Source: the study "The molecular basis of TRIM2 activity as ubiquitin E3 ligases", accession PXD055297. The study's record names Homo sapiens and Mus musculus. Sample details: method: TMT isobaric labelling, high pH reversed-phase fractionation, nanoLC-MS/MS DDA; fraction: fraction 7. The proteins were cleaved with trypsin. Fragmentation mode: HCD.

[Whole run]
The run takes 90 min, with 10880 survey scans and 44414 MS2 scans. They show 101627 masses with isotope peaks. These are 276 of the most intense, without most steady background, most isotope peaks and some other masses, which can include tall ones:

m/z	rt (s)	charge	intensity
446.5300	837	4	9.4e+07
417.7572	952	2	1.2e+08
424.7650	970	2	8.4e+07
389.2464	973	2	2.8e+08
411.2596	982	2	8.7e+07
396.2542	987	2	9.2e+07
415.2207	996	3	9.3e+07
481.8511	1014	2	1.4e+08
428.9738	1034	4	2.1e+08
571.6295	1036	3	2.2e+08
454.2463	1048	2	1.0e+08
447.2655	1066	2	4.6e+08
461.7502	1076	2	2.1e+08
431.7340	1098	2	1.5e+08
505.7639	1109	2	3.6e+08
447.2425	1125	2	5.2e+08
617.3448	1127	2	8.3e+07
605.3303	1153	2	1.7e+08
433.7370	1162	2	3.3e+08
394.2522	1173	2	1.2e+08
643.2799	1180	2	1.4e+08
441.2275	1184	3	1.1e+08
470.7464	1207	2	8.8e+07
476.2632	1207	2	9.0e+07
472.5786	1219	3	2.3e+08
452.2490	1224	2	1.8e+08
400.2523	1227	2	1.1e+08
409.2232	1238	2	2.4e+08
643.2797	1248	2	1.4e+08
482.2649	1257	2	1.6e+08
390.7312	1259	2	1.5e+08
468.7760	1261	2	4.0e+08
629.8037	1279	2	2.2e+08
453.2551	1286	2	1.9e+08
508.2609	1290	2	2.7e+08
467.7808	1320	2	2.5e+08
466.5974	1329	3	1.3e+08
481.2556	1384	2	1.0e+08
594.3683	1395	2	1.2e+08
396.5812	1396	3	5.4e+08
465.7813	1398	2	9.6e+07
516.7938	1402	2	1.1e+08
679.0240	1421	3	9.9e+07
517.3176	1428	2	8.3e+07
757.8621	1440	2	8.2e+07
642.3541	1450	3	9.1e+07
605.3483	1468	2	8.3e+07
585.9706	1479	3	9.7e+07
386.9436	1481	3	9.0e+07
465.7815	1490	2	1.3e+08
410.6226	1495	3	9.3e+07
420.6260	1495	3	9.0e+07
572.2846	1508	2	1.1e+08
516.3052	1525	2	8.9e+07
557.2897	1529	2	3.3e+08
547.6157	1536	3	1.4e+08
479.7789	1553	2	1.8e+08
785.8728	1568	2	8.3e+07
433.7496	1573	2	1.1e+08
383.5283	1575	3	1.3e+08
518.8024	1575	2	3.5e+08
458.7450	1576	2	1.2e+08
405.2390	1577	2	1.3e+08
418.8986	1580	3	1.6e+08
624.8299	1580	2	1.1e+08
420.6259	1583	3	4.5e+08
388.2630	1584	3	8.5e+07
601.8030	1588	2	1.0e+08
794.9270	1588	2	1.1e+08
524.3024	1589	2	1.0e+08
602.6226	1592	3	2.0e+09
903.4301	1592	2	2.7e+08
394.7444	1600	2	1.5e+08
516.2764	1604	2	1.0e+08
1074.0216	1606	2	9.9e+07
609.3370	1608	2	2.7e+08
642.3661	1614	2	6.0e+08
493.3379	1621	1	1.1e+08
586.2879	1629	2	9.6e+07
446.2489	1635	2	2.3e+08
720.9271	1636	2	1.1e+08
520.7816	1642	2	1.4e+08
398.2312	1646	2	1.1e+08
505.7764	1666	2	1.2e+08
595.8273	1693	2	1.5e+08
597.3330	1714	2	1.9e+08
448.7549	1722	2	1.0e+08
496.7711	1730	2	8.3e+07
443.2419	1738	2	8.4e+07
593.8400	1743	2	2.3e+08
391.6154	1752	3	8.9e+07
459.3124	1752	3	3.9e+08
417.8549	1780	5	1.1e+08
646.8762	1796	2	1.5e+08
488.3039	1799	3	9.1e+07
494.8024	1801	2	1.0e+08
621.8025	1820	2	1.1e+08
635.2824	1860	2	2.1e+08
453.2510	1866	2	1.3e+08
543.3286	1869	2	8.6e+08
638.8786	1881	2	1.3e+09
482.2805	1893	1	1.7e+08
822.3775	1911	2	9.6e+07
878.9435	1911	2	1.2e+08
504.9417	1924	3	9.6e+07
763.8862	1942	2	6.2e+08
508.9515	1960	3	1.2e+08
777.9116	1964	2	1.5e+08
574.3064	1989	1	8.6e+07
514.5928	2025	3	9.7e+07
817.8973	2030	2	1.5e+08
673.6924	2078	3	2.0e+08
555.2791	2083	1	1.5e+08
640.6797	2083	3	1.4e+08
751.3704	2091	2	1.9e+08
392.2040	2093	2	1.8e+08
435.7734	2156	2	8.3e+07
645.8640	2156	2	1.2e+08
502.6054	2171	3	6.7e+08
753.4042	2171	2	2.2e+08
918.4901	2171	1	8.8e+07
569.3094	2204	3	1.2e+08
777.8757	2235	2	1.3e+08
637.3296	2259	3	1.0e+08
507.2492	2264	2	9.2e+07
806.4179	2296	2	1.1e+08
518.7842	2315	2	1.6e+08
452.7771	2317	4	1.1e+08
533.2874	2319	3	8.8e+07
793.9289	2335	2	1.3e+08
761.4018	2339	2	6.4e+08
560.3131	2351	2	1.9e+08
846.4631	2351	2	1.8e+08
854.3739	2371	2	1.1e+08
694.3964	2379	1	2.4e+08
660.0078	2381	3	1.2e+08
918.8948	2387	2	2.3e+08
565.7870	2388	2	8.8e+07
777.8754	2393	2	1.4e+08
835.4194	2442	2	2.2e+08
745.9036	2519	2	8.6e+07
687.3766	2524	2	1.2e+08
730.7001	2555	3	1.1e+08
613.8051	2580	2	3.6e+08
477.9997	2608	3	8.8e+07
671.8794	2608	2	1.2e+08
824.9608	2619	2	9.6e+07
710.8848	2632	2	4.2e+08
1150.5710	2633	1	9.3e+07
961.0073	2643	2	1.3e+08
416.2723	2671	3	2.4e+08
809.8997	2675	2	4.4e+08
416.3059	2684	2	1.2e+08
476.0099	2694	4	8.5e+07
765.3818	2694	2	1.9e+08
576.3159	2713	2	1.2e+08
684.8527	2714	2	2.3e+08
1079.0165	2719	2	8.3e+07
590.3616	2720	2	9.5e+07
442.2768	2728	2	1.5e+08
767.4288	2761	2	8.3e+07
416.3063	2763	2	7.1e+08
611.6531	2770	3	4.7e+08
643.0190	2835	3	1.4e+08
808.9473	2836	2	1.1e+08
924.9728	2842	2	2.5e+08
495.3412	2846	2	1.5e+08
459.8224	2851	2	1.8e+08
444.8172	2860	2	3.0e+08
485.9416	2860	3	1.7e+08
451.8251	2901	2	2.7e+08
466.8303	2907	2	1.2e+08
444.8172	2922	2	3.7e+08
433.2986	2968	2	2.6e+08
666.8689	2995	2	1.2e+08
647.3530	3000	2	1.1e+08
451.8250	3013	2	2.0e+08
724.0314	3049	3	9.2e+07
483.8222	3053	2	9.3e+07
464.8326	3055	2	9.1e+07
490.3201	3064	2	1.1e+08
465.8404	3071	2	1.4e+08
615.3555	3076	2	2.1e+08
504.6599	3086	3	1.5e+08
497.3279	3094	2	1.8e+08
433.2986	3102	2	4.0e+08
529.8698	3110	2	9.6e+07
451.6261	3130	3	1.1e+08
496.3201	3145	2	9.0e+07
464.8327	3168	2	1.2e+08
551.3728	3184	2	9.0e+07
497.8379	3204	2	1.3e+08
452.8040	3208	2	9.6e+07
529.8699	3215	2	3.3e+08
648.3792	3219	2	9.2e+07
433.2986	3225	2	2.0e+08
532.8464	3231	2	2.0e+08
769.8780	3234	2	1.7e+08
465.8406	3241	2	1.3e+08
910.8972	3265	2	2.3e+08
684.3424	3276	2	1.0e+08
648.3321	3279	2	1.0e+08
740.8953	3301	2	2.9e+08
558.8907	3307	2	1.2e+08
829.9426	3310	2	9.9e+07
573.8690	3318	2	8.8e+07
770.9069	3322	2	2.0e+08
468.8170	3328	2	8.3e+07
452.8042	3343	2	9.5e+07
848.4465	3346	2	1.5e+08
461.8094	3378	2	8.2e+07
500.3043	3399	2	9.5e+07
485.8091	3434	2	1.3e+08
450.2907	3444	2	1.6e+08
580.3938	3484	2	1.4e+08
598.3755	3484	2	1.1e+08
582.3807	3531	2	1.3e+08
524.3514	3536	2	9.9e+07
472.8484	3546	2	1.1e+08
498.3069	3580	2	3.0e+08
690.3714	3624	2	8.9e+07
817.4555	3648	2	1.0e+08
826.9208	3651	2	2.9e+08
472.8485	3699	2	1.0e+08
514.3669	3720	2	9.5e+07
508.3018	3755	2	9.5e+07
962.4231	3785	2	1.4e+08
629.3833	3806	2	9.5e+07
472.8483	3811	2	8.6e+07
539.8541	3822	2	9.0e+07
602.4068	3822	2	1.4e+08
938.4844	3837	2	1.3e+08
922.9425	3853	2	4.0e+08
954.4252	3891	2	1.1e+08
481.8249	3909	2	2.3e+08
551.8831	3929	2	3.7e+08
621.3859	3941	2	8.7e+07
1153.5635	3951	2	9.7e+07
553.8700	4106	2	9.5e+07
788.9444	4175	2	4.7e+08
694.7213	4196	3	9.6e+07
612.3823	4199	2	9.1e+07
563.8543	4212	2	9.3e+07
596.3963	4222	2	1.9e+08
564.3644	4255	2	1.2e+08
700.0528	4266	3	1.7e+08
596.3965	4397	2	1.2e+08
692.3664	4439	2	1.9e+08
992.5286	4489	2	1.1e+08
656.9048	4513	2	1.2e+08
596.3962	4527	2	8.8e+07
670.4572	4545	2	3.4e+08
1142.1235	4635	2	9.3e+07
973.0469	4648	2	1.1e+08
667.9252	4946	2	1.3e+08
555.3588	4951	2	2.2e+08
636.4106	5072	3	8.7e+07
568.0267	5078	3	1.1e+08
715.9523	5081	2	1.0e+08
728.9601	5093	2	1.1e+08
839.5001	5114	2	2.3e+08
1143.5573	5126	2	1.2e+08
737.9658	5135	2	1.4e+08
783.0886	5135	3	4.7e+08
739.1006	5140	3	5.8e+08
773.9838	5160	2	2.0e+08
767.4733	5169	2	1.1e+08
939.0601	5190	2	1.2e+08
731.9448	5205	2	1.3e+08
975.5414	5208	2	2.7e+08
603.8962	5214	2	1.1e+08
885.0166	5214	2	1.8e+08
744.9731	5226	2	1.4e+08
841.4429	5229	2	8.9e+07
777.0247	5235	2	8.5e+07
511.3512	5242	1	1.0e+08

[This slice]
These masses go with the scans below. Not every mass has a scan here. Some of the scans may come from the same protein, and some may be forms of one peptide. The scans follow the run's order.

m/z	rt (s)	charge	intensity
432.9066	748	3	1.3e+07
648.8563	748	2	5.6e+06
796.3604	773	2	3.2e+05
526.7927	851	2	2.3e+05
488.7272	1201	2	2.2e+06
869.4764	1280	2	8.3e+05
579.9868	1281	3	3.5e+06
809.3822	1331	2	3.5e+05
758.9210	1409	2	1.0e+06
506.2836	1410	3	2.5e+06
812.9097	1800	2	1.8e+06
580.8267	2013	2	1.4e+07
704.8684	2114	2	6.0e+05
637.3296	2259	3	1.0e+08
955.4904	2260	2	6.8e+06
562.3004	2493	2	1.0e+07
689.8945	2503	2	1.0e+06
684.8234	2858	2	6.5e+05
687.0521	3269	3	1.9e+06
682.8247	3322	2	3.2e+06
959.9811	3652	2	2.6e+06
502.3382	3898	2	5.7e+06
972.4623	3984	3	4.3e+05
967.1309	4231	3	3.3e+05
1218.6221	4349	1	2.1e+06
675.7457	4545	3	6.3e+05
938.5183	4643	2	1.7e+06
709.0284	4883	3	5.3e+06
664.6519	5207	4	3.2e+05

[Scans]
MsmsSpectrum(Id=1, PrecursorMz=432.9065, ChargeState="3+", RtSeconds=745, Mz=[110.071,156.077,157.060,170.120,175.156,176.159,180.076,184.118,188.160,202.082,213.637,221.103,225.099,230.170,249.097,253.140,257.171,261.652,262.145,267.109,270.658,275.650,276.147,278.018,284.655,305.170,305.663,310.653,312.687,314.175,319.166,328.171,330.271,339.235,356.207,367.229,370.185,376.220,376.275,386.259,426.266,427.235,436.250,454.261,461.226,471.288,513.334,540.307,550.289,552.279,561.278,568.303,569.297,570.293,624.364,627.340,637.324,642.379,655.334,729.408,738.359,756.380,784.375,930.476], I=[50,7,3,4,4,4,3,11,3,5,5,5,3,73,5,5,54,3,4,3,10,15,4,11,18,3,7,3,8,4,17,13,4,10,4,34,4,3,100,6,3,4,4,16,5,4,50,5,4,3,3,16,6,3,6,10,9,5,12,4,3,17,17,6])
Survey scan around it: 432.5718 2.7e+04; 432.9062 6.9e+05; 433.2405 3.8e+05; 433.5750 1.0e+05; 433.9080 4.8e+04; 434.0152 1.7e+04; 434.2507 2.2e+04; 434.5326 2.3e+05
Annotated peaks: 376.275 = y1 +K(tmt) | 513.334 = y2 +H | 257.171 = y2^2 | 642.379 = y3 +E | 729.408 = y4 +S | 930.476 = y6 +SN | 367.229 = b1 +(tmt)-H | 184.118 = b1^2 | 454.261 = b2 +S | 568.303 = b3 +N | 284.655 = b3^2 | 655.334 = b4 +S | 328.171 = b4^2 | 784.375 = b5 +E | 461.226 = b6^2 +H | 624.364 = y3-18 | 312.687 = y3-18^2 | 436.250 = b2-18 | 550.289 = b3-18 | 275.650 = b3-18^2 | 637.324 = b4-18 | 319.166 = b4-18^2 | 339.235 = a1 | 426.266 = a2 | 540.307 = a3 | 627.340 = a4 | 756.380 = a5 | 427.235 = precursor-17^3 | 202.082 = internal SN | 249.097 = internal EH-18 | 267.109 = internal EH | 110.071 = imm. H | 230.170 = cleaved tag
Call: (tmt)-HSNSEHK(tmt), probability 99%
Source protein: DNA topoisomerase 1 (Top1, Q04750)

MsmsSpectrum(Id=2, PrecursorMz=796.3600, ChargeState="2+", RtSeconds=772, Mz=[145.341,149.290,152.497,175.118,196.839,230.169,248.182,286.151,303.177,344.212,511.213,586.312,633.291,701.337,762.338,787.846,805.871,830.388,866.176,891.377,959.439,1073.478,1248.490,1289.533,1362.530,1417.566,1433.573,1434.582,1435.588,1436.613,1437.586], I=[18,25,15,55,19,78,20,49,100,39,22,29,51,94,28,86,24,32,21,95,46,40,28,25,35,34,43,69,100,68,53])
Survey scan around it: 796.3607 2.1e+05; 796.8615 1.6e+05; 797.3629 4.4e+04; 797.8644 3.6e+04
Annotated peaks: 175.118 = y1 +R | 303.177 = y2 +Q | 633.291 = y5 +NSE | 762.338 = y6 +E | 891.377 = y7 +E | 1248.490 = y11 | 344.212 = b1 +(tmt)-N | 586.312 = b4 +GGQ | 701.337 = b5 +D | 830.388 = b6 +E | 959.439 = b7 +E | 1073.478 = b8 +N | 1289.533 = b10 +SE | 286.151 = y2-17 | 787.846 = precursor-17^2 | 230.169 = cleaved tag
Call: (tmt)-NGGQDEENSEQR, probability 99%
Source protein: E3 ubiquitin-protein ligase NEDD4-like (Nedd4l, Q8CFI0)

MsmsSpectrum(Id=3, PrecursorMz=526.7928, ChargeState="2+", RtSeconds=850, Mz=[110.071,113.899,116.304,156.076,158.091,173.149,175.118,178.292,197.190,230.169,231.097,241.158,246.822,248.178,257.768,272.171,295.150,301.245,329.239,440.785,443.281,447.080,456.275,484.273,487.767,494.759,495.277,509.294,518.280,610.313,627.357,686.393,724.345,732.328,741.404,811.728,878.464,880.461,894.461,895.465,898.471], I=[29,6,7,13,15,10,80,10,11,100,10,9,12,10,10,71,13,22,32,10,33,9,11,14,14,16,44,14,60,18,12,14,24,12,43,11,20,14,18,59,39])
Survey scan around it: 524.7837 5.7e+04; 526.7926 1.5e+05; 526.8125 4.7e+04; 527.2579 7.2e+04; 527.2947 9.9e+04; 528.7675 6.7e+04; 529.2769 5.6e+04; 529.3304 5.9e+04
Annotated peaks: 175.118 = y1 +R | 610.313 = y5 | 724.345 = y6 +N | 329.239 = b1 +(tmt)-V | 443.281 = b2 +N | 627.357 = b4 +PS | 741.404 = b5 +N | 878.464 = b6 +H | 158.091 = y1-17 | 295.150 = y2-17 | 301.245 = a1 | 518.280 = precursor-17^2 | 110.071 = imm. H | 230.169 = cleaved tag
Call: (tmt)-VNPSNHR, probability 95%
Source protein: E3 ubiquitin-protein ligase NEDD4-like (Nedd4l, Q8CFI0)

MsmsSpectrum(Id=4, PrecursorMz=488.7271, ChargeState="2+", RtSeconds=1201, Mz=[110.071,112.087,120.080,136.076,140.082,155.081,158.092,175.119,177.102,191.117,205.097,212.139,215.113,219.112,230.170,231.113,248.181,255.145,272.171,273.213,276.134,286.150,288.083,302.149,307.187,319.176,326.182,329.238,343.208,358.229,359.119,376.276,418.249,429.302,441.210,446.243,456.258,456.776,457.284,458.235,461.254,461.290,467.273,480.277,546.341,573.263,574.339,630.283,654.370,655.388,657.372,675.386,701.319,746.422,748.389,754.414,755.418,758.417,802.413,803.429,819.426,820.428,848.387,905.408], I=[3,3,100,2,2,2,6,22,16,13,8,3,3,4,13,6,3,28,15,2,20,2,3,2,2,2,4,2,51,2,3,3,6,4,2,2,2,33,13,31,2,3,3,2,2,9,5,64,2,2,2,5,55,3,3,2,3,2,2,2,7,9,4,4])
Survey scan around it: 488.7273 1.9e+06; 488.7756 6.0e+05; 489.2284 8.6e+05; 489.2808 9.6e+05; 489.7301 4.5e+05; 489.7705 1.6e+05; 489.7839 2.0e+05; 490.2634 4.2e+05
Annotated peaks: nothing assigned
Call: none found

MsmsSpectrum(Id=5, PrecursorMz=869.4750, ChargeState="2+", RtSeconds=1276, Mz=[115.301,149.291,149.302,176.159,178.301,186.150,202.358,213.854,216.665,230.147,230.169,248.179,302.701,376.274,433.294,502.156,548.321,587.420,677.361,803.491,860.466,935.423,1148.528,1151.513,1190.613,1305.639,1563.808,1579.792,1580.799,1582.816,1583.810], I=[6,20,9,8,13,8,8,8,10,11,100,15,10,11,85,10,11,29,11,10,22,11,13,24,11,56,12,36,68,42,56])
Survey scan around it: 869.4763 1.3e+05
Annotated peaks: 376.274 = y1 +K(tmt) | 433.294 = y2 +G | 548.321 = y3 +D | 677.361 = y4 +E | 935.423 = y6 +EE | 1151.513 = y8 +SE | 587.420 = b1 +(tmt)-K(tmt) | 803.491 = b3 +SE | 1190.613 = b6 +EEE | 1305.639 = b7 +D | 860.466 = precursor-18^2 | 230.169 = cleaved tag
Call: (tmt)-K(tmt)SEEEEDGK(tmt), probability 99%
Source protein: DNA topoisomerase 1 (Top1, Q04750)

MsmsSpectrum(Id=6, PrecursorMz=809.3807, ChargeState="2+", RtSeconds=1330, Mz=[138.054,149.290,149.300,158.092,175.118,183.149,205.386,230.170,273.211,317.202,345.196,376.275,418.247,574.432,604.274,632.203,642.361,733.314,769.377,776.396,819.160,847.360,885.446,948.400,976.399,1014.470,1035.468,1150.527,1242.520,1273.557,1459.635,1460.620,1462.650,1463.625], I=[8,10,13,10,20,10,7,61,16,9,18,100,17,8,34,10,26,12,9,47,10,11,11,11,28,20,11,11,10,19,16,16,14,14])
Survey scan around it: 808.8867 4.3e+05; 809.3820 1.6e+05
Annotated peaks: 175.118 = y1 +R | 642.361 = y5 | 885.446 = y7 +NE | 1014.470 = y8 +E | 1273.557 = y11 +SGD | 345.196 = b1 +(tmt)-D | 604.274 = b4 +SGD | 733.314 = b5 +E | 847.360 = b6 +N | 976.399 = b7 +E | 158.092 = y1-17 | 317.202 = a1 | 230.170 = cleaved tag
Call: (tmt)-DSGDENEPIQER, probability 99%
Source protein: Palladin (Palld, Q9ET54)

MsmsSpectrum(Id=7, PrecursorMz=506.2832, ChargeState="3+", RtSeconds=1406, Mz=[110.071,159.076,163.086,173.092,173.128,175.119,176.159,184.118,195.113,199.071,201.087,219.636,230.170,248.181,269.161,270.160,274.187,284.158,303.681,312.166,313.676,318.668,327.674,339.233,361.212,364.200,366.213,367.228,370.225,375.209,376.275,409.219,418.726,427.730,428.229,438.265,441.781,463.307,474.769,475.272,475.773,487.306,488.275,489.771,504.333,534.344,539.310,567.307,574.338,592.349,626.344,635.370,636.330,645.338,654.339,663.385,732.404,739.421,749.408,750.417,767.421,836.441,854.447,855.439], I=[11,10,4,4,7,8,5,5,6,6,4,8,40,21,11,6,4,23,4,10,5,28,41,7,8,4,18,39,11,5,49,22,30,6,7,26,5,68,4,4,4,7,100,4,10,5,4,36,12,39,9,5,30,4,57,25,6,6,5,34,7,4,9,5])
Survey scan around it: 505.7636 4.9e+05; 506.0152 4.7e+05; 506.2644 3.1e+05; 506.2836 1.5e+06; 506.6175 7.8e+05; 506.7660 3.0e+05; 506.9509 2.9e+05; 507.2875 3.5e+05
Annotated peaks: 376.275 = y1 +K(tmt) | 463.307 = y2 +S | 592.349 = y3 +E | 663.385 = y4 +A | 750.417 = y5 +S | 475.773 = y7^2 +SI | 367.228 = b1 +(tmt)-H | 184.118 = b1^2 | 438.265 = b2 +A | 219.636 = b2^2 | 567.307 = b3 +E | 284.158 = b3^2 | 654.339 = b4 +S | 327.674 = b4^2 | 767.421 = b5 +I | 854.447 = b6 +S | 427.730 = b6^2 | 574.338 = y3-18 | 732.404 = y5-18 | 636.330 = b4-18 | 318.668 = b4-18^2 | 749.408 = b5-18 | 375.209 = b5-18^2 | 836.441 = b6-18 | 418.726 = b6-18^2 | 339.233 = a1 | 539.310 = a3 | 626.344 = a4 | 159.076 = internal SA | 173.092 = internal AE-28 | 201.087 = internal AE | 110.071 = imm. H | 230.170 = cleaved tag
Call: (tmt)-HAESISAESK(tmt), probability 99%
Source protein: SLIT-ROBO Rho GTPase-activating protein 3 (Srgap3, Q812A2) (or a close relative)

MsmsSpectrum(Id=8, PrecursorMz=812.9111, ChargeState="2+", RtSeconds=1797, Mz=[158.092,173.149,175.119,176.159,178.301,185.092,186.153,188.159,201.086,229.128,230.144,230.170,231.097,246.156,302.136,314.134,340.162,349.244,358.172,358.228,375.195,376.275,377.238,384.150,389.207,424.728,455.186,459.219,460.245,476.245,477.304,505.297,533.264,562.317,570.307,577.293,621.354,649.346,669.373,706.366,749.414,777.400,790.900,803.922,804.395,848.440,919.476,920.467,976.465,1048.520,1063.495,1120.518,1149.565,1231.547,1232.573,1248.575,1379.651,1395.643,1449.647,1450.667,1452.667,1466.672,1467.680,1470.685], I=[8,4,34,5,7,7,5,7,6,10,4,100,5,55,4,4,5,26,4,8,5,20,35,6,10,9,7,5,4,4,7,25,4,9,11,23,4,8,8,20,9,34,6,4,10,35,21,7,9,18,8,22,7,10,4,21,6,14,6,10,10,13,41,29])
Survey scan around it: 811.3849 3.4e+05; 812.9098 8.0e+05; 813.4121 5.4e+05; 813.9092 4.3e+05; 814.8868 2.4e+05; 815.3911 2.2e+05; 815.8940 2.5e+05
Annotated peaks: 175.119 = y1 +R | 246.156 = y2 +A | 375.195 = y3 +E | 476.245 = y4 +T | 577.293 = y5 +T | 976.465 = y10 | 1063.495 = y11 +S | 1120.518 = y12 +G | 1248.575 = y13 +Q | 377.238 = b1 +(tmt)-F | 505.297 = b2 +Q | 562.317 = b3 +G | 649.346 = b4 +S | 706.366 = b5 +G | 777.400 = b6 +A | 848.440 = b7 +A | 919.476 = b8 +A | 1048.520 = b9 +E | 1149.565 = b10 +T | 1379.651 = b12 +TE | 158.092 = y1-17 | 229.128 = y2-17 | 358.172 = y3-17 | 459.219 = y4-17 | 1231.547 = y13-17 | 349.244 = a1 | 477.304 = a2 | 621.354 = a4 | 749.414 = a6 | 804.395 = precursor-17^2 | 201.086 = internal AE | 231.097 = internal ET | 230.170 = cleaved tag
Call: (tmt)-FQGSGAAAETTEAR, probability 99%
Source protein: Histone-lysine N-methyltransferase SETD1A (Setd1a, E9PYH6)

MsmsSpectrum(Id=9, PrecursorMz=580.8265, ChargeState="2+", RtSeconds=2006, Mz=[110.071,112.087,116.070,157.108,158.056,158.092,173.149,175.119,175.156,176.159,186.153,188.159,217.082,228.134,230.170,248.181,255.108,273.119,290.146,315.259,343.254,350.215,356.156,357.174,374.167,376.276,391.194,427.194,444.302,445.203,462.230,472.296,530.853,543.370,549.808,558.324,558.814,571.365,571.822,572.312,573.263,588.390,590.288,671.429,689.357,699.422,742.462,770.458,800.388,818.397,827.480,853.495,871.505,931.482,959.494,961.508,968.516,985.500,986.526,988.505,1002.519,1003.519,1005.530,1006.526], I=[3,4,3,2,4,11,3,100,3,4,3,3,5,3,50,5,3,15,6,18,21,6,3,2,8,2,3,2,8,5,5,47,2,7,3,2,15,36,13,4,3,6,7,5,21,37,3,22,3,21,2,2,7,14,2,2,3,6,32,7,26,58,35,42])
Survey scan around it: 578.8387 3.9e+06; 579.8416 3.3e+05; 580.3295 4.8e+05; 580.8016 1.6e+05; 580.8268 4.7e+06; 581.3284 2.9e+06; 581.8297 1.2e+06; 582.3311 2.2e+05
Annotated peaks: 175.119 = y1 +R | 290.146 = y2 +D | 391.194 = y3 +T | 462.230 = y4 +A | 590.288 = y5 +Q | 689.357 = y6 +V | 818.397 = y7 +E | 343.254 = b1 +(tmt)-L | 472.296 = b2 +E | 571.365 = b3 +V | 699.422 = b4 +Q | 770.458 = b5 +A | 871.505 = b6 +T | 986.526 = b7 +D | 157.108 = y1-18 | 158.092 = y1-17 | 273.119 = y2-17 | 374.167 = y3-17 | 445.203 = y4-17 | 573.263 = y5-17 | 800.388 = y7-18 | 853.495 = b6-18 | 968.516 = b7-18 | 315.259 = a1 | 444.302 = a2 | 543.370 = a3 | 671.429 = a4 | 742.462 = a5 | 571.822 = precursor-18^2 | 572.312 = precursor-17^2 | 217.082 = internal TD | 228.134 = internal VQ | 357.174 = internal EVQ | 112.087 = imm. R-17 | 230.170 = cleaved tag
Call: (tmt)-LEVQATDR, probability 99%
Source protein: DNA topoisomerase 1 (Top1, Q04750)

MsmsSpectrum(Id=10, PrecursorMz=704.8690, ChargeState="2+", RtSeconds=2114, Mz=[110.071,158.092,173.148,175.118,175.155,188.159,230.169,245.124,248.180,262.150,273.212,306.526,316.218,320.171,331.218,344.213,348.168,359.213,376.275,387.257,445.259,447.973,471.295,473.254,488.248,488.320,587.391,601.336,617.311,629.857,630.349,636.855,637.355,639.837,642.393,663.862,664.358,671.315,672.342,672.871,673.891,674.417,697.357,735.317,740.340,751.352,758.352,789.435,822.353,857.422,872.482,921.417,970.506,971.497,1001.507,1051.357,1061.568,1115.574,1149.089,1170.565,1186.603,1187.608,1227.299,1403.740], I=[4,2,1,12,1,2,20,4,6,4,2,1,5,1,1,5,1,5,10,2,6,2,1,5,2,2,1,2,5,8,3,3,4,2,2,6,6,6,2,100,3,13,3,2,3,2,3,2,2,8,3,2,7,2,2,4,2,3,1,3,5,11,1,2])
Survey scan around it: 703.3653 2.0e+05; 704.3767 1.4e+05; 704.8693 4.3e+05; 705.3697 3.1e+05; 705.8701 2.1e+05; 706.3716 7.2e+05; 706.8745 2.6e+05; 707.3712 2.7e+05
Annotated peaks: 175.118 = y1 +R | 262.150 = y2 +S | 488.320 = y4 +II | 587.391 = y5 +V | 674.417 = y6 +S | 789.435 = y7 +D | 344.213 = b1 +(tmt)-N | 473.254 = b2 +E | 735.317 = b4 +M(ox)D | 822.353 = b5 +S | 921.417 = b6 +V | 158.092 = y1-17 | 245.124 = y2-17 | 471.295 = y4-17 | 872.482 = y8-64 | 671.315 = b4-64 | 758.352 = b5-64 | 857.422 = b6-64 | 970.506 = b7-64 | 316.218 = a1 | 445.259 = a2 | 672.871 = precursor-64^2 | 230.169 = cleaved tag
Call: (tmt)-NEM(ox)DSVIISR, probability 99%
Source protein: Protein PALS1 (Pals1, Q9JLB2)

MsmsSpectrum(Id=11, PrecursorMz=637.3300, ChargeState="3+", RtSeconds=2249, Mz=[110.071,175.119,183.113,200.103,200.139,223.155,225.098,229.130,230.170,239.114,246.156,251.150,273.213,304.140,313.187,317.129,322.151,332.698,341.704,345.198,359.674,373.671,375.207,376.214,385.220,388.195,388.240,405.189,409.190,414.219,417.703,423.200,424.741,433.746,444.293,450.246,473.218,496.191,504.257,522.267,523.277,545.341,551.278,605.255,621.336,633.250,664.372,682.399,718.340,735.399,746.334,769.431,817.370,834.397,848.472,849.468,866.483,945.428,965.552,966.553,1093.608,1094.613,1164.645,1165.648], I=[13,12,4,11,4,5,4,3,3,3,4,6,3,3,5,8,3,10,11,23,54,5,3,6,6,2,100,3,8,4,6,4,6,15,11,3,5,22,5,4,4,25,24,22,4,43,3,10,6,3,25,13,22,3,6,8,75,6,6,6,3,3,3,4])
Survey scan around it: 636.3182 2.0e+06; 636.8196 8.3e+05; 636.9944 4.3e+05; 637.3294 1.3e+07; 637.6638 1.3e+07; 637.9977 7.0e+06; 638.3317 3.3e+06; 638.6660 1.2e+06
Annotated peaks: 175.119 = y1 +R | 246.156 = y2 +A | 444.293 = y4 +VV | 545.341 = y5 +T | 682.399 = y6 +H | 341.704 = y6^2 | 769.431 = y7 +S | 385.220 = y7^2 | 866.483 = y8 +P | 433.746 = y8^2 | 965.552 = y9 +V | 1093.608 = y10 +Q | 1164.645 = y11 +A | 345.198 = b1 +(tmt)-D | 496.191 = b2 +C(triox) | 633.250 = b3 +H | 317.129 = b3^2 | 746.334 = b4 +L | 373.671 = b4^2 | 817.370 = b5 +A | 409.190 = b5^2 | 945.428 = b6 +Q | 473.218 = b6^2 | 229.130 = y2-17 | 332.698 = y6-18^2 | 376.214 = y7-18^2 | 848.472 = y8-18 | 424.741 = y8-18^2 | 605.255 = a3 | 718.340 = a4 | 200.103 = internal AQ | 223.155 = internal HL-28 | 225.098 = internal SH | 239.114 = internal HT | 251.150 = internal HL | 304.140 = internal PSH-18 | 313.187 = internal LAQ | 322.151 = internal PSH | 423.200 = internal PSHT | 450.246 = internal HLAQ | 522.267 = internal PSHTV | 621.336 = internal PSHTVV | 110.071 = imm. H | 230.170 = cleaved tag | 966.553 = y9 isotope | 1094.613 = y10 isotope
Call: (tmt)-DC(triox)HLAQVPSHTVVAR, probability 90%
Source protein: Serotransferrin (TF, P02787, Homo sapiens)

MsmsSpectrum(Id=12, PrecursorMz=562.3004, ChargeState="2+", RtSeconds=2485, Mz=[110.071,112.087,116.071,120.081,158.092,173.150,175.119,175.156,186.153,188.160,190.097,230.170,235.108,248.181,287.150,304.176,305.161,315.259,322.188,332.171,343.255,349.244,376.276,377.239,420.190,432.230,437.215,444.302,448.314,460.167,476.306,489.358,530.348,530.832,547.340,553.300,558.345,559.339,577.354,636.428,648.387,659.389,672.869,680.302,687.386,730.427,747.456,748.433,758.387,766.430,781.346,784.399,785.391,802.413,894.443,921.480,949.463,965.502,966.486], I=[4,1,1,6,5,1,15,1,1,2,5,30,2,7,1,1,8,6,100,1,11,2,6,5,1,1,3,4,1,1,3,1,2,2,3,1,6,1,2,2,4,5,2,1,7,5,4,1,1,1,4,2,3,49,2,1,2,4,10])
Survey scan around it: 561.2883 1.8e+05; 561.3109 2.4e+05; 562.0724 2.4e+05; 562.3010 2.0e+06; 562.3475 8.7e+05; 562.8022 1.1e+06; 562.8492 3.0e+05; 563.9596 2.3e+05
Annotated peaks: 175.119 = y1 +R | 322.188 = y2 +F | 437.215 = y3 +D | 680.302 = y5 +NE | 781.346 = y6 +T | 343.255 = b1 +(tmt)-L | 444.302 = b2 +T | 558.345 = b3 +N | 687.386 = b4 +E | 802.413 = b5 +D | 158.092 = y1-17 | 304.176 = y2-18 | 305.161 = y2-17 | 420.190 = y3-17 | 784.399 = b5-18 | 785.391 = b5-17 | 315.259 = a1 | 530.348 = a3 | 659.389 = a4 | 553.300 = precursor-18^2 | 460.167 = internal TNED | 112.087 = imm. R-17 | 120.081 = imm. F | 230.170 = cleaved tag
Call: (tmt)-LTNEDFR, probability 99%
Source protein: Protein Red (Ik, Q9Z1M8)

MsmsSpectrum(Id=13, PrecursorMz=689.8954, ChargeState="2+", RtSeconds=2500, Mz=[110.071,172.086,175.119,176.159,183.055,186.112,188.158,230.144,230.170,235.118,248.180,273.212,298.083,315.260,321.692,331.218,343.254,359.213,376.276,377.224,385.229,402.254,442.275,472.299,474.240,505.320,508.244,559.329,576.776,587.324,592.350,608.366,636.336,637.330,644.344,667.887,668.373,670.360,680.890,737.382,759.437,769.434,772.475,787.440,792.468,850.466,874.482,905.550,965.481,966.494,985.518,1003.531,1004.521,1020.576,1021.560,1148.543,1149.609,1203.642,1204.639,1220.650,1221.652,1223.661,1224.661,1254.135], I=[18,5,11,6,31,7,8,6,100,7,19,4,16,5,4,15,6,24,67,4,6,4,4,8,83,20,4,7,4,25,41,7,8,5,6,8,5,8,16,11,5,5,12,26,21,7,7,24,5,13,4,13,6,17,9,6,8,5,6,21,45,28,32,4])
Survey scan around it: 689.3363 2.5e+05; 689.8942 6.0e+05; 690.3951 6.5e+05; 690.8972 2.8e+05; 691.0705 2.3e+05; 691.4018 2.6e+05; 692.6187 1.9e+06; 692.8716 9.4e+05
Annotated peaks: 376.276 = y1 +K(tmt) | 505.320 = y2 +E | 592.350 = y3 +S | 792.468 = y5 +TV | 905.550 = y6 +L | 1020.576 = y7 +D | 359.213 = b1 +(tmt)-E | 474.240 = b2 +D | 587.324 = b3 +L | 787.440 = b5 +TV | 670.360 = b4-18 | 769.434 = b5-18 | 331.218 = a1 | 559.329 = a3 | 680.890 = precursor-18^2 | 230.170 = cleaved tag
Call: (tmt)-EDLTVSEK(tmt), probability 99%
Source protein: GRAM domain-containing protein 4 (Gramd4, Q8CB44)

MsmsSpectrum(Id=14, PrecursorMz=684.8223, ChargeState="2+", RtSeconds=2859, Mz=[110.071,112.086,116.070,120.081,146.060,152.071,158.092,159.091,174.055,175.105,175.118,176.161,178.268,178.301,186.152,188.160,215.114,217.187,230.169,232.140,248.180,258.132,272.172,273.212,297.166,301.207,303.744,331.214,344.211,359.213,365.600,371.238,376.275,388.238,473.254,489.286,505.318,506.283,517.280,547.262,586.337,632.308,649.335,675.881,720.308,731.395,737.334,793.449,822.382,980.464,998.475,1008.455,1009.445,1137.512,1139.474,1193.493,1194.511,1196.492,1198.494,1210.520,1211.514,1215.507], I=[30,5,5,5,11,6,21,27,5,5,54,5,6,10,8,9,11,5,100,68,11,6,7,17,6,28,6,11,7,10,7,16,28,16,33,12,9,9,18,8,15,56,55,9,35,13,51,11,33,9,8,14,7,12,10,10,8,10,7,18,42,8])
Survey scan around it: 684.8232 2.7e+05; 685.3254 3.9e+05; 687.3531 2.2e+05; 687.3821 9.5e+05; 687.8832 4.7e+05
Annotated peaks: 175.118 = y1 +R | 232.140 = y2 +G | 547.262 = y4 +WE | 737.334 = y5 +W(kyn) | 301.207 = b1 +(tmt)-A | 388.238 = b2 +S | 517.280 = b3 +E | 632.308 = b4 +D | 822.382 = b5 +W(kyn) | 1008.455 = b6 +W | 1137.512 = b7 +E | 158.092 = y1-17 | 215.114 = y2-17 | 720.308 = y5-17 | 273.212 = a1 | 489.286 = a3 | 980.464 = a6 | 112.086 = imm. R-17 | 159.091 = imm. W | 230.169 = cleaved tag
Call: (tmt)-ASEDW(kyn)WEGR, probability 90%
Source protein: SLIT-ROBO Rho GTPase-activating protein 3 (Srgap3, Q812A2) (or a close relative)

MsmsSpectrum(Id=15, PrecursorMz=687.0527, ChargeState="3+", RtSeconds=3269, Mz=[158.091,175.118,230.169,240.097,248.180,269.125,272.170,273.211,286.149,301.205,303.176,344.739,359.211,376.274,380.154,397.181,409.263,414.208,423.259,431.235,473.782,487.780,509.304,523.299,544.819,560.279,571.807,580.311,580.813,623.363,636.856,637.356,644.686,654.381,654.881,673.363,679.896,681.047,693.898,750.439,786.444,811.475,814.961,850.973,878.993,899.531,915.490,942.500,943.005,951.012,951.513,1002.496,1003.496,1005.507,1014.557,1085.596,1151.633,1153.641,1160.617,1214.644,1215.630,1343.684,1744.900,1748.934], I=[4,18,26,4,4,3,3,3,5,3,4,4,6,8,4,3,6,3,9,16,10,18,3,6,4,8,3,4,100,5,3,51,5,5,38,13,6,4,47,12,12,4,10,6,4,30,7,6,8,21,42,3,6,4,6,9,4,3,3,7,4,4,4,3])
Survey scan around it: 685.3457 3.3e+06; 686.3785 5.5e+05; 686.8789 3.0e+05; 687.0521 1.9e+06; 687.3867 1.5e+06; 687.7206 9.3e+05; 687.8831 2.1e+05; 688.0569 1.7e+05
Annotated peaks: 175.118 = y1 +R | 303.176 = y2 +Q | 431.235 = y3 +Q | 560.279 = y4 +E | 673.363 = y5 +L | 786.444 = y6 +L | 899.531 = y7 +L | 1014.557 = y8 +D | 1085.596 = y9 +A | 1214.644 = y10 +E | 1343.684 = y11 +E | 850.973 = y12^2 +K(tmt) | 359.211 = b1 +(tmt)-E | 423.259 = b3^2 +K(tmt)E | 487.780 = b4^2 +E | 523.299 = b5^2 +A | 1160.617 = b6 +D | 580.813 = b6^2 | 637.356 = b7^2 +L | 693.898 = b8^2 +L | 750.439 = b9^2 +L | 814.961 = b10^2 +E | 878.993 = b11^2 +Q | 158.091 = y1-17 | 286.149 = y2-17 | 414.208 = y3-17 | 571.807 = b6-18^2 | 681.047 = precursor-18^3 | 230.169 = cleaved tag
Call: (tmt)-EK(tmt)EEADLLLEQQR, probability 99%
Source protein: Kinesin-like protein KIF1B (Kif1b, Q60575) (or a close relative)

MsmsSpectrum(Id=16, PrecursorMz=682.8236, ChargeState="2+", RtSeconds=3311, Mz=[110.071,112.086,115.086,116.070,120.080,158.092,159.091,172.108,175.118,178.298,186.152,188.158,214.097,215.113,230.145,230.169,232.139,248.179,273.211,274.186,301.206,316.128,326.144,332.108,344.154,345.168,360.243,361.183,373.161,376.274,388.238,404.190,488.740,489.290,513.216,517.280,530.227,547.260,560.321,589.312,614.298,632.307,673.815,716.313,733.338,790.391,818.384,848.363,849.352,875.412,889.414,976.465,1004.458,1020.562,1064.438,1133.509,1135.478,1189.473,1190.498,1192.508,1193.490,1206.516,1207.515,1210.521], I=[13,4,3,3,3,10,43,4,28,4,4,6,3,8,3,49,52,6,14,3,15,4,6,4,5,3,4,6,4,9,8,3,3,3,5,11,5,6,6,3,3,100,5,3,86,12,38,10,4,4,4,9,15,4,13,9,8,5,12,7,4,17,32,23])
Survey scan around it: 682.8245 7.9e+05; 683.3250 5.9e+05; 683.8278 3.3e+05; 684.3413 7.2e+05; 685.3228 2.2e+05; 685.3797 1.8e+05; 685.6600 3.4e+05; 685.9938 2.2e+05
Compared with scan 14, the neutral mass is about 4.00 Da lighter. Recurring here: that scan's b1, b2, b3, b4, y1, y2 and y4. Moved by the same mass: scan 14's b5 to 818.384, b6 to 1004.458, b7 to 1133.509, y5 to 733.338.
Annotated peaks: 175.118 = y1 +R | 232.139 = y2 +G | 361.183 = y3 +E | 547.260 = y4 +W | 733.338 = y5 +W | 848.363 = y6 +D | 1064.438 = y8 +SE | 301.206 = b1 +(tmt)-A | 388.238 = b2 +S | 517.280 = b3 +E | 632.307 = b4 +D | 818.384 = b5 +W | 1004.458 = b6 +W | 1133.509 = b7 +E | 158.092 = y1-17 | 215.113 = y2-17 | 344.154 = y3-17 | 716.313 = y5-17 | 614.298 = b4-18 | 273.211 = a1 | 360.243 = a2 | 790.391 = a5 | 976.465 = a6 | 673.815 = precursor-18^2 | 316.128 = internal WE | 332.108 = internal SED | 345.168 = internal WW-28 | 373.161 = internal WW | 112.086 = imm. R-17 | 159.091 = imm. W | 230.169 = cleaved tag
Call: (tmt)-ASEDWWEGR, probability 99%
Source protein: SLIT-ROBO Rho GTPase-activating protein 3 (Srgap3, Q812A2) (or a close relative)

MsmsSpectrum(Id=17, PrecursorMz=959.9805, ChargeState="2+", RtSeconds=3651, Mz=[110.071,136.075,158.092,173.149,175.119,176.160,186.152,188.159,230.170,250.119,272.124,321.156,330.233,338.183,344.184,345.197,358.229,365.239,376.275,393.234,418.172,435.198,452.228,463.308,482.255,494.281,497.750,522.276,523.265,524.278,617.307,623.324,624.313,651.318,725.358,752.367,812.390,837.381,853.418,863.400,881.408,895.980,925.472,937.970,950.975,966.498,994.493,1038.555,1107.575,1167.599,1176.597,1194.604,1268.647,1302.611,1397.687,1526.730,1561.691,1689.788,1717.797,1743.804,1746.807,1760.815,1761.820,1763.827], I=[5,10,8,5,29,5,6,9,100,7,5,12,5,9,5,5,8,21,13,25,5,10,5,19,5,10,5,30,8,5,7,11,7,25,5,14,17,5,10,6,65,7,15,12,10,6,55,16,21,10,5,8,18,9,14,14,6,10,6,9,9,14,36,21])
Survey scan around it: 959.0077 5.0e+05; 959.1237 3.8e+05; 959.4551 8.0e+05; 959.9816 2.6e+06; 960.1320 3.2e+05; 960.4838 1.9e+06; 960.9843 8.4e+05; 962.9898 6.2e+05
Annotated peaks: 175.119 = y1 +R | 338.183 = y2 +Y | 452.228 = y3 +N | 523.265 = y4 +A | 624.313 = y5 +T | 725.358 = y6 +T | 812.390 = y7 +S | 925.472 = y8 +I | 1038.555 = y9 +L | 1167.599 = y10 +E | 1268.647 = y11 +T | 1397.687 = y12 +E | 1526.730 = y13 +E | 393.234 = b1 +(tmt)-Y | 522.276 = b2 +E | 651.318 = b3 +E | 752.367 = b4 +T | 881.408 = b5 +E | 994.493 = b6 +L | 1107.575 = b7 +I | 1194.604 = b8 +S | 158.092 = y1-17 | 321.156 = y2-17 | 435.198 = y3-17 | 863.400 = b5-18 | 1176.597 = b8-18 | 365.239 = a1 | 494.281 = a2 | 623.324 = a3 | 853.418 = a5 | 966.498 = a6 | 950.975 = precursor-18^2 | 344.184 = internal TEL | 136.075 = imm. Y | 230.170 = cleaved tag
Call: (tmt)-YEETELISTTANYR, probability 99%
Source protein: Protein Red (Ik, Q9Z1M8)

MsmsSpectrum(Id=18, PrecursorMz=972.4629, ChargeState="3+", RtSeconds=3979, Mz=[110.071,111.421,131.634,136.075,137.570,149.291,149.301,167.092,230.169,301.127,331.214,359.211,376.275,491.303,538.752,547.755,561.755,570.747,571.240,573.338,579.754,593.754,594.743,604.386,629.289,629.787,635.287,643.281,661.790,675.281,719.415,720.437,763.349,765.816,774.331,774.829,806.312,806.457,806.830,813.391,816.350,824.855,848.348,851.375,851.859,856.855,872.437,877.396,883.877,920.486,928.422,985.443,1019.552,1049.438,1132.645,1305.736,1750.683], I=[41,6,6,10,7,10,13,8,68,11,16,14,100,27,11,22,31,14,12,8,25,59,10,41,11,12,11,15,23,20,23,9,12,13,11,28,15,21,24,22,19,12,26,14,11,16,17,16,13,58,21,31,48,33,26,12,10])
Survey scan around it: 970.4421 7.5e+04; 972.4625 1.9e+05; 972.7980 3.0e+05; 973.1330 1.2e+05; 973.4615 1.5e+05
Annotated peaks: 376.275 = y1 +K(tmt) | 491.303 = y2 +D | 604.386 = y3 +L | 719.415 = y4 +D | 806.457 = y5 +S | 920.486 = y6 +N | 1019.552 = y7 +V | 1132.645 = y8 +I | 359.211 = b1 +(tmt)-E | 635.287 = b3 +M(ox)E | 763.349 = b4 +Q | 877.396 = b5 +N | 1049.438 = b7 +N(deam)G | 593.754 = b8^2 +H | 675.281 = b9^2 +Y | 856.855 = b12^2 +FDT | 813.391 = b5-64 | 928.422 = b6-64 | 985.443 = b7-64 | 848.348 = b12-17^2 | 883.877 = b13-17^2 | 331.214 = a1 | 301.127 = internal HY | 110.071 = imm. H | 136.075 = imm. Y | 230.169 = cleaved tag
Call: (tmt)-EM(ox)EQNN(deam)GHYFDTAIVNSDLDK(tmt), probability 95%
Source protein: Protein PALS1 (Pals1, Q9JLB2)

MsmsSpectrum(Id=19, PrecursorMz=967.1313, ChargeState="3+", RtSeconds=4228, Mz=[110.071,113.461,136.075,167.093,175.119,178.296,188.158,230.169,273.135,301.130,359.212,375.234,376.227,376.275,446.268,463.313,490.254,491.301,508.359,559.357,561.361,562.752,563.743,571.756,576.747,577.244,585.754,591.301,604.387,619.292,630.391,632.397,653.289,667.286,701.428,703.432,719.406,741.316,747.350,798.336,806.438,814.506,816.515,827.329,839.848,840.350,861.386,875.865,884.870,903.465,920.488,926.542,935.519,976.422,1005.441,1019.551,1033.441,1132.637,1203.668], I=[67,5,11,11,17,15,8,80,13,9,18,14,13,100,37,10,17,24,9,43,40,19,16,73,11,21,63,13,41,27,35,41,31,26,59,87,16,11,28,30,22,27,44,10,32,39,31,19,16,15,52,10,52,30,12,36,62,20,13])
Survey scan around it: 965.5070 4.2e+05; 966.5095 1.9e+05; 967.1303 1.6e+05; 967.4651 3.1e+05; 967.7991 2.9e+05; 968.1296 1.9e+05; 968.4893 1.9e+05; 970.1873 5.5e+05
Against scan 18, the neutral mass is about 15.99 Da lighter. Recurring here: that scan's b1, y1, y2, y3, y4, y6, y7 and y8. Shifted by that mass, divided by the ion's charge: that scan's b3 to 619.292, b4 to 747.350, b5 to 861.386, b7 to 1033.441, b8^2 to 585.754.
Annotated peaks: 376.275 = y1 +K(tmt) | 491.301 = y2 +D | 604.387 = y3 +L | 719.406 = y4 +D | 806.438 = y5 +S | 920.488 = y6 +N | 1019.551 = y7 +V | 1132.637 = y8 +I | 1203.668 = y9 +A | 359.212 = b1 +(tmt)-E | 490.254 = b2 +M | 619.292 = b3 +E | 747.350 = b4 +Q | 861.386 = b5 +N | 976.422 = b6 +N(deam) | 1033.441 = b7 +G | 585.754 = b8^2 +H | 667.286 = b9^2 +Y | 798.336 = b11^2 +FD | 903.465 = y6-17 | 576.747 = b8-18^2 | 577.244 = b8-17^2 | 839.848 = b12-18^2 | 840.350 = b12-17^2 | 875.865 = b13-17^2 | 591.301 = a3 | 1005.441 = a7 | 273.135 = internal HY-28 | 301.130 = internal HY | 110.071 = imm. H | 136.075 = imm. Y | 230.169 = cleaved tag
Call: (tmt)-EMEQNN(deam)GHYFDTAIVNSDLDK(tmt), probability 98%
Source protein: Protein PALS1 (Pals1, Q9JLB2)

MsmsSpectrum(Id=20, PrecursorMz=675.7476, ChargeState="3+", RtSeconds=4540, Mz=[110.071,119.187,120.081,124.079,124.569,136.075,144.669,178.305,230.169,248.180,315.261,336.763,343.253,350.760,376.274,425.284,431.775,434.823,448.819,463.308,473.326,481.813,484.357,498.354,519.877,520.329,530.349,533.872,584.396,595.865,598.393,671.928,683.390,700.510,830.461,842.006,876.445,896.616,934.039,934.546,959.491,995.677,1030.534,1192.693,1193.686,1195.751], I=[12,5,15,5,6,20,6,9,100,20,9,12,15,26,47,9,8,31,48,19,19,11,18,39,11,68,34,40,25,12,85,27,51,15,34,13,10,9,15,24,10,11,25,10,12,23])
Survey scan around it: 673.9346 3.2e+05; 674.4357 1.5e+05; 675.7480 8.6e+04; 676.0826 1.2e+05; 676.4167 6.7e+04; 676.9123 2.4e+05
Annotated peaks: 376.274 = y1 +K(tmt) | 463.308 = y2 +S | 520.329 = y3 +G | 683.390 = y4 +Y | 830.461 = y5 +F | 959.491 = y6 +E | 1030.534 = y7 +A | 842.006 = y11^2 | 343.253 = b1 +(tmt)-L | 700.510 = b2 +K(tmt) | 350.760 = b2^2 | 448.819 = b4^2 +PV | 498.354 = b5^2 +V | 533.872 = b6^2 +A | 598.393 = b7^2 +E | 671.928 = b8^2 +F | 315.261 = a1 | 120.081 = imm. F | 136.075 = imm. Y | 230.169 = cleaved tag
Call: (tmt)-LK(tmt)PVVAEFYGSK(tmt), probability 99%
Source protein: Serotransferrin (TF, P02787, Homo sapiens)

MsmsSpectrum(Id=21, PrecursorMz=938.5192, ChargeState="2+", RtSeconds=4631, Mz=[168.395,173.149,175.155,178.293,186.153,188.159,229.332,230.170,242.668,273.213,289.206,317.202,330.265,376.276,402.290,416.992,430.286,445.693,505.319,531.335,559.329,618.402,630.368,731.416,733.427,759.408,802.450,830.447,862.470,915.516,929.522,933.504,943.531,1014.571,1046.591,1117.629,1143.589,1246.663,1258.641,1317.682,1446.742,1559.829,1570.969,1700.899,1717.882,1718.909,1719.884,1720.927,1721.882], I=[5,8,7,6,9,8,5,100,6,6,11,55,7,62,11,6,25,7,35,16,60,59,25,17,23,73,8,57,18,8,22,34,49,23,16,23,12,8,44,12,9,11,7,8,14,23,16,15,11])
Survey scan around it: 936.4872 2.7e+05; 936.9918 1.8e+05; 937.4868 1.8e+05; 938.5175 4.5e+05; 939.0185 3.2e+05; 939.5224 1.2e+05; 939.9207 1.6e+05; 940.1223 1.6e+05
Annotated peaks: 376.276 = y1 +K(tmt) | 505.319 = y2 +E | 618.402 = y3 +I | 733.427 = y4 +D | 862.470 = y5 +E | 933.504 = y6 +A | 1046.591 = y7 +L | 1117.629 = y8 +A | 1246.663 = y9 +E | 1446.742 = y11 +EA | 1559.829 = y12 +L | 317.202 = b1 +(tmt)-S | 430.286 = b2 +L | 559.329 = b3 +E | 630.368 = b4 +A | 759.408 = b5 +E | 830.447 = b6 +A | 943.531 = b7 +L | 1014.571 = b8 +A | 1258.641 = b10 +ED | 289.206 = a1 | 402.290 = a2 | 531.335 = a3 | 731.416 = a5 | 802.450 = a6 | 929.522 = precursor-18^2 | 230.170 = cleaved tag
Call: (tmt)-SLEAEALAEDIEK(tmt), probability 99%
Source protein: SLIT-ROBO Rho GTPase-activating protein 3 (Srgap3, Q812A2)

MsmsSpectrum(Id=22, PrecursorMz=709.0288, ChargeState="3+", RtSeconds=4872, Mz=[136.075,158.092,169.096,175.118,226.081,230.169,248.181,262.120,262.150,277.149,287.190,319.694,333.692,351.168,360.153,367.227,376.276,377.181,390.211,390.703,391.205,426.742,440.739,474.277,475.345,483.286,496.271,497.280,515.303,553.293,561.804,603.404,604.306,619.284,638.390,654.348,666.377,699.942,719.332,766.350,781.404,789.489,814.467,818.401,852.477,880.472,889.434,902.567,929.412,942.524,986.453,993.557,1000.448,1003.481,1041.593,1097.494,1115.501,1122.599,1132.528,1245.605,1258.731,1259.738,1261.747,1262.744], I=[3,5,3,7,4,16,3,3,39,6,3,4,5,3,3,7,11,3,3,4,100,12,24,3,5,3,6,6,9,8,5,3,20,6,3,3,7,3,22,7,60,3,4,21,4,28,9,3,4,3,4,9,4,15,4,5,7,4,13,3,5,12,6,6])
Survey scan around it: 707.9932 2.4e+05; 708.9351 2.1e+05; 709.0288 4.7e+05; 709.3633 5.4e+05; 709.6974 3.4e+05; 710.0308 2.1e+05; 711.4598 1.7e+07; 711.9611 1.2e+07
Annotated peaks: 175.118 = y1 +R | 262.150 = y2 +S | 377.181 = y3 +D | 604.306 = y5 +NL | 719.332 = y6 +D | 818.401 = y7 +V | 889.434 = y8 +A | 1003.481 = y9 +N | 1132.528 = y10 +E | 1245.605 = y11 +I | 367.227 = b1 +(tmt)-H | 496.271 = b2 +E | 553.293 = b3 +G | 277.149 = b3^2 | 666.377 = b4 +L | 333.692 = b4^2 | 781.404 = b5 +D | 391.205 = b5^2 | 880.472 = b6 +V | 440.739 = b6^2 | 993.557 = b7 +I | 497.280 = b7^2 | 1122.599 = b8 +E | 561.804 = b8^2 | 654.348 = b10^2 +NA | 158.092 = y1-17 | 360.153 = y3-17 | 351.168 = y6-18^2 | 986.453 = y9-17 | 1115.501 = y10-17 | 852.477 = a6 | 230.169 = cleaved tag
Call: (tmt)-HEGLDVIENAVDNLDSR, probability 99%
Source protein: SLIT-ROBO Rho GTPase-activating protein 3 (Srgap3, Q812A2)

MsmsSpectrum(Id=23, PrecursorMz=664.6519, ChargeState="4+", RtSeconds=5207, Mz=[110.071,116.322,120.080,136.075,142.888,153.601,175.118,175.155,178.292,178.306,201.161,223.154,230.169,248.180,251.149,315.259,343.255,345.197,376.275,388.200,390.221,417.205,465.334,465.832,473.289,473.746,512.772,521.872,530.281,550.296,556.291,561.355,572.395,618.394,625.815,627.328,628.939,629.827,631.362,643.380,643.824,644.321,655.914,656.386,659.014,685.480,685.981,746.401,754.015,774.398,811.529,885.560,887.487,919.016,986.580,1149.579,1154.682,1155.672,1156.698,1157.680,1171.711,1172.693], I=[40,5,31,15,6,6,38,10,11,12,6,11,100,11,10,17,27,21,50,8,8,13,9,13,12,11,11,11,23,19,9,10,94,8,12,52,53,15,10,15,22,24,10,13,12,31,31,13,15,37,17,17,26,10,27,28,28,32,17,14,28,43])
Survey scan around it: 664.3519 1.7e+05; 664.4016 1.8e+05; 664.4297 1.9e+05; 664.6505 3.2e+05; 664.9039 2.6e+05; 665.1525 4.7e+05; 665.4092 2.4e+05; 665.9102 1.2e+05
Annotated peaks: 376.275 = y1 +K(tmt) | 572.395 = y3 +PV | 465.334 = y4^2 +K(tmt) | 521.872 = y5^2 +L | 628.939 = y7^2 +LT | 685.480 = y8^2 +L | 754.015 = y9^2 +H | 811.529 = y10^2 +D | 345.197 = b1 +(tmt)-D | 556.291 = b3 +PN | 627.328 = b4 +A | 774.398 = b5 +F | 887.487 = b6 +L | 1149.579 = b8 +FD | 643.824 = b9^2 +H | 746.401 = a5 | 223.154 = internal HL-28 | 251.149 = internal HL | 110.071 = imm. H | 120.080 = imm. F | 230.169 = cleaved tag | 644.321 = b9^2 isotope | 685.981 = y8^2 isotope
Call: (tmt)-DPNAFLFDHLLTLK(tmt)PVK(tmt), probability 99%
Source protein: Eukaryotic translation initiation factor 3 subunit M (Eif3m, Q99JX4)

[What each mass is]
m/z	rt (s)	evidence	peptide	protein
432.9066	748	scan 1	(tmt)-HSNSEHK(tmt)	Top1
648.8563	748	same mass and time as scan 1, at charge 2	(tmt)-HSNSEHK(tmt)	Top1
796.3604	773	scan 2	(tmt)-NGGQDEENSEQR	Nedd4l
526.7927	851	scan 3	(tmt)-VNPSNHR	Nedd4l
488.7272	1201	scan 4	unassigned	-
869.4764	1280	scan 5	(tmt)-K(tmt)SEEEEDGK(tmt)	Top1
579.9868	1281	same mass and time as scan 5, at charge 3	(tmt)-K(tmt)SEEEEDGK(tmt)	Top1
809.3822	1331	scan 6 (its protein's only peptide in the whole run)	(tmt)-DSGDENEPIQER	Palld (rests on one peptide)
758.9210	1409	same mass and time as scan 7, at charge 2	(tmt)-HAESISAESK(tmt)	Srgap3 (or a close relative)
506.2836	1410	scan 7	(tmt)-HAESISAESK(tmt)	Srgap3 (or a close relative)
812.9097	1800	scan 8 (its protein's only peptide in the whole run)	(tmt)-FQGSGAAAETTEAR	Setd1a (rests on one peptide)
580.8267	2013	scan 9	(tmt)-LEVQATDR	Top1
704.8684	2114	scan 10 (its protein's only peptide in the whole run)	(tmt)-NEM(ox)DSVIISR	Pals1 (rests on one peptide)
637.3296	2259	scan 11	(tmt)-DC(triox)HLAQVPSHTVVAR	TF
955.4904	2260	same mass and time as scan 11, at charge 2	(tmt)-DC(triox)HLAQVPSHTVVAR	TF
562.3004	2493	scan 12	(tmt)-LTNEDFR	Ik
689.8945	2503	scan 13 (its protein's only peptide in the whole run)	(tmt)-EDLTVSEK(tmt)	Gramd4 (rests on one peptide)
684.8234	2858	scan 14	(tmt)-ASEDW(kyn)WEGR	Srgap3 (or a close relative)
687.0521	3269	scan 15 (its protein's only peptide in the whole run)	(tmt)-EK(tmt)EEADLLLEQQR	Kif1b (or a close relative) (rests on one peptide)
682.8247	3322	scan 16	(tmt)-ASEDWWEGR	Srgap3 (or a close relative)
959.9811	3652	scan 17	(tmt)-YEETELISTTANYR	Ik
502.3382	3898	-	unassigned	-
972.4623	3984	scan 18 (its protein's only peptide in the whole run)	(tmt)-EM(ox)EQNN(deam)GHYFDTAIVNSDLDK(tmt)	Pals1 (rests on one peptide)
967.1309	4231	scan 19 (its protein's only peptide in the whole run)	(tmt)-EMEQNN(deam)GHYFDTAIVNSDLDK(tmt)	Pals1 (rests on one peptide)
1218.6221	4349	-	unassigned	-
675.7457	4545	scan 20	(tmt)-LK(tmt)PVVAEFYGSK(tmt)	TF
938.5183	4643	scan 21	(tmt)-SLEAEALAEDIEK(tmt)	Srgap3
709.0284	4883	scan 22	(tmt)-HEGLDVIENAVDNLDSR	Srgap3
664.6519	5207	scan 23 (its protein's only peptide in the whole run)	(tmt)-DPNAFLFDHLLTLK(tmt)PVK(tmt)	Eif3m (rests on one peptide)

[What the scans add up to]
- Scans 1, 5 and 9: 3 peptides of DNA topoisomerase 1 (Top1, Q04750). These scans cover residues 51-57, 166-174 and 703-710 of its 767 residues.
- Scans 2 and 3: 2 peptides of E3 ubiquitin-protein ligase NEDD4-like (Nedd4l, Q8CFI0). These scans cover residues 110-116 and 184-195 of its 1004 residues.
- Scans 7, 14, 16, 21 and 22: 4 peptides of SLIT-ROBO Rho GTPase-activating protein 3 (Srgap3, Q812A2). These scans cover residues 171-180, 296-312, 777-785 and 954-966 of its 1099 residues. 2 of the peptides could also come from a close relative.
- Scans 10, 18 and 19: 2 peptides of Protein PALS1 (Pals1, Q9JLB2). These scans cover residues 273-282 and 630-650 of its 675 residues.
- Scans 11 and 20: 2 peptides of Serotransferrin (TF, P02787, Homo sapiens). These scans cover residues 96-107 and 259-273 of its 698 residues.
- Scans 12 and 17: 2 peptides of Protein Red (Ik, Q9Z1M8). These scans cover residues 31-37 and 114-127 of its 557 residues.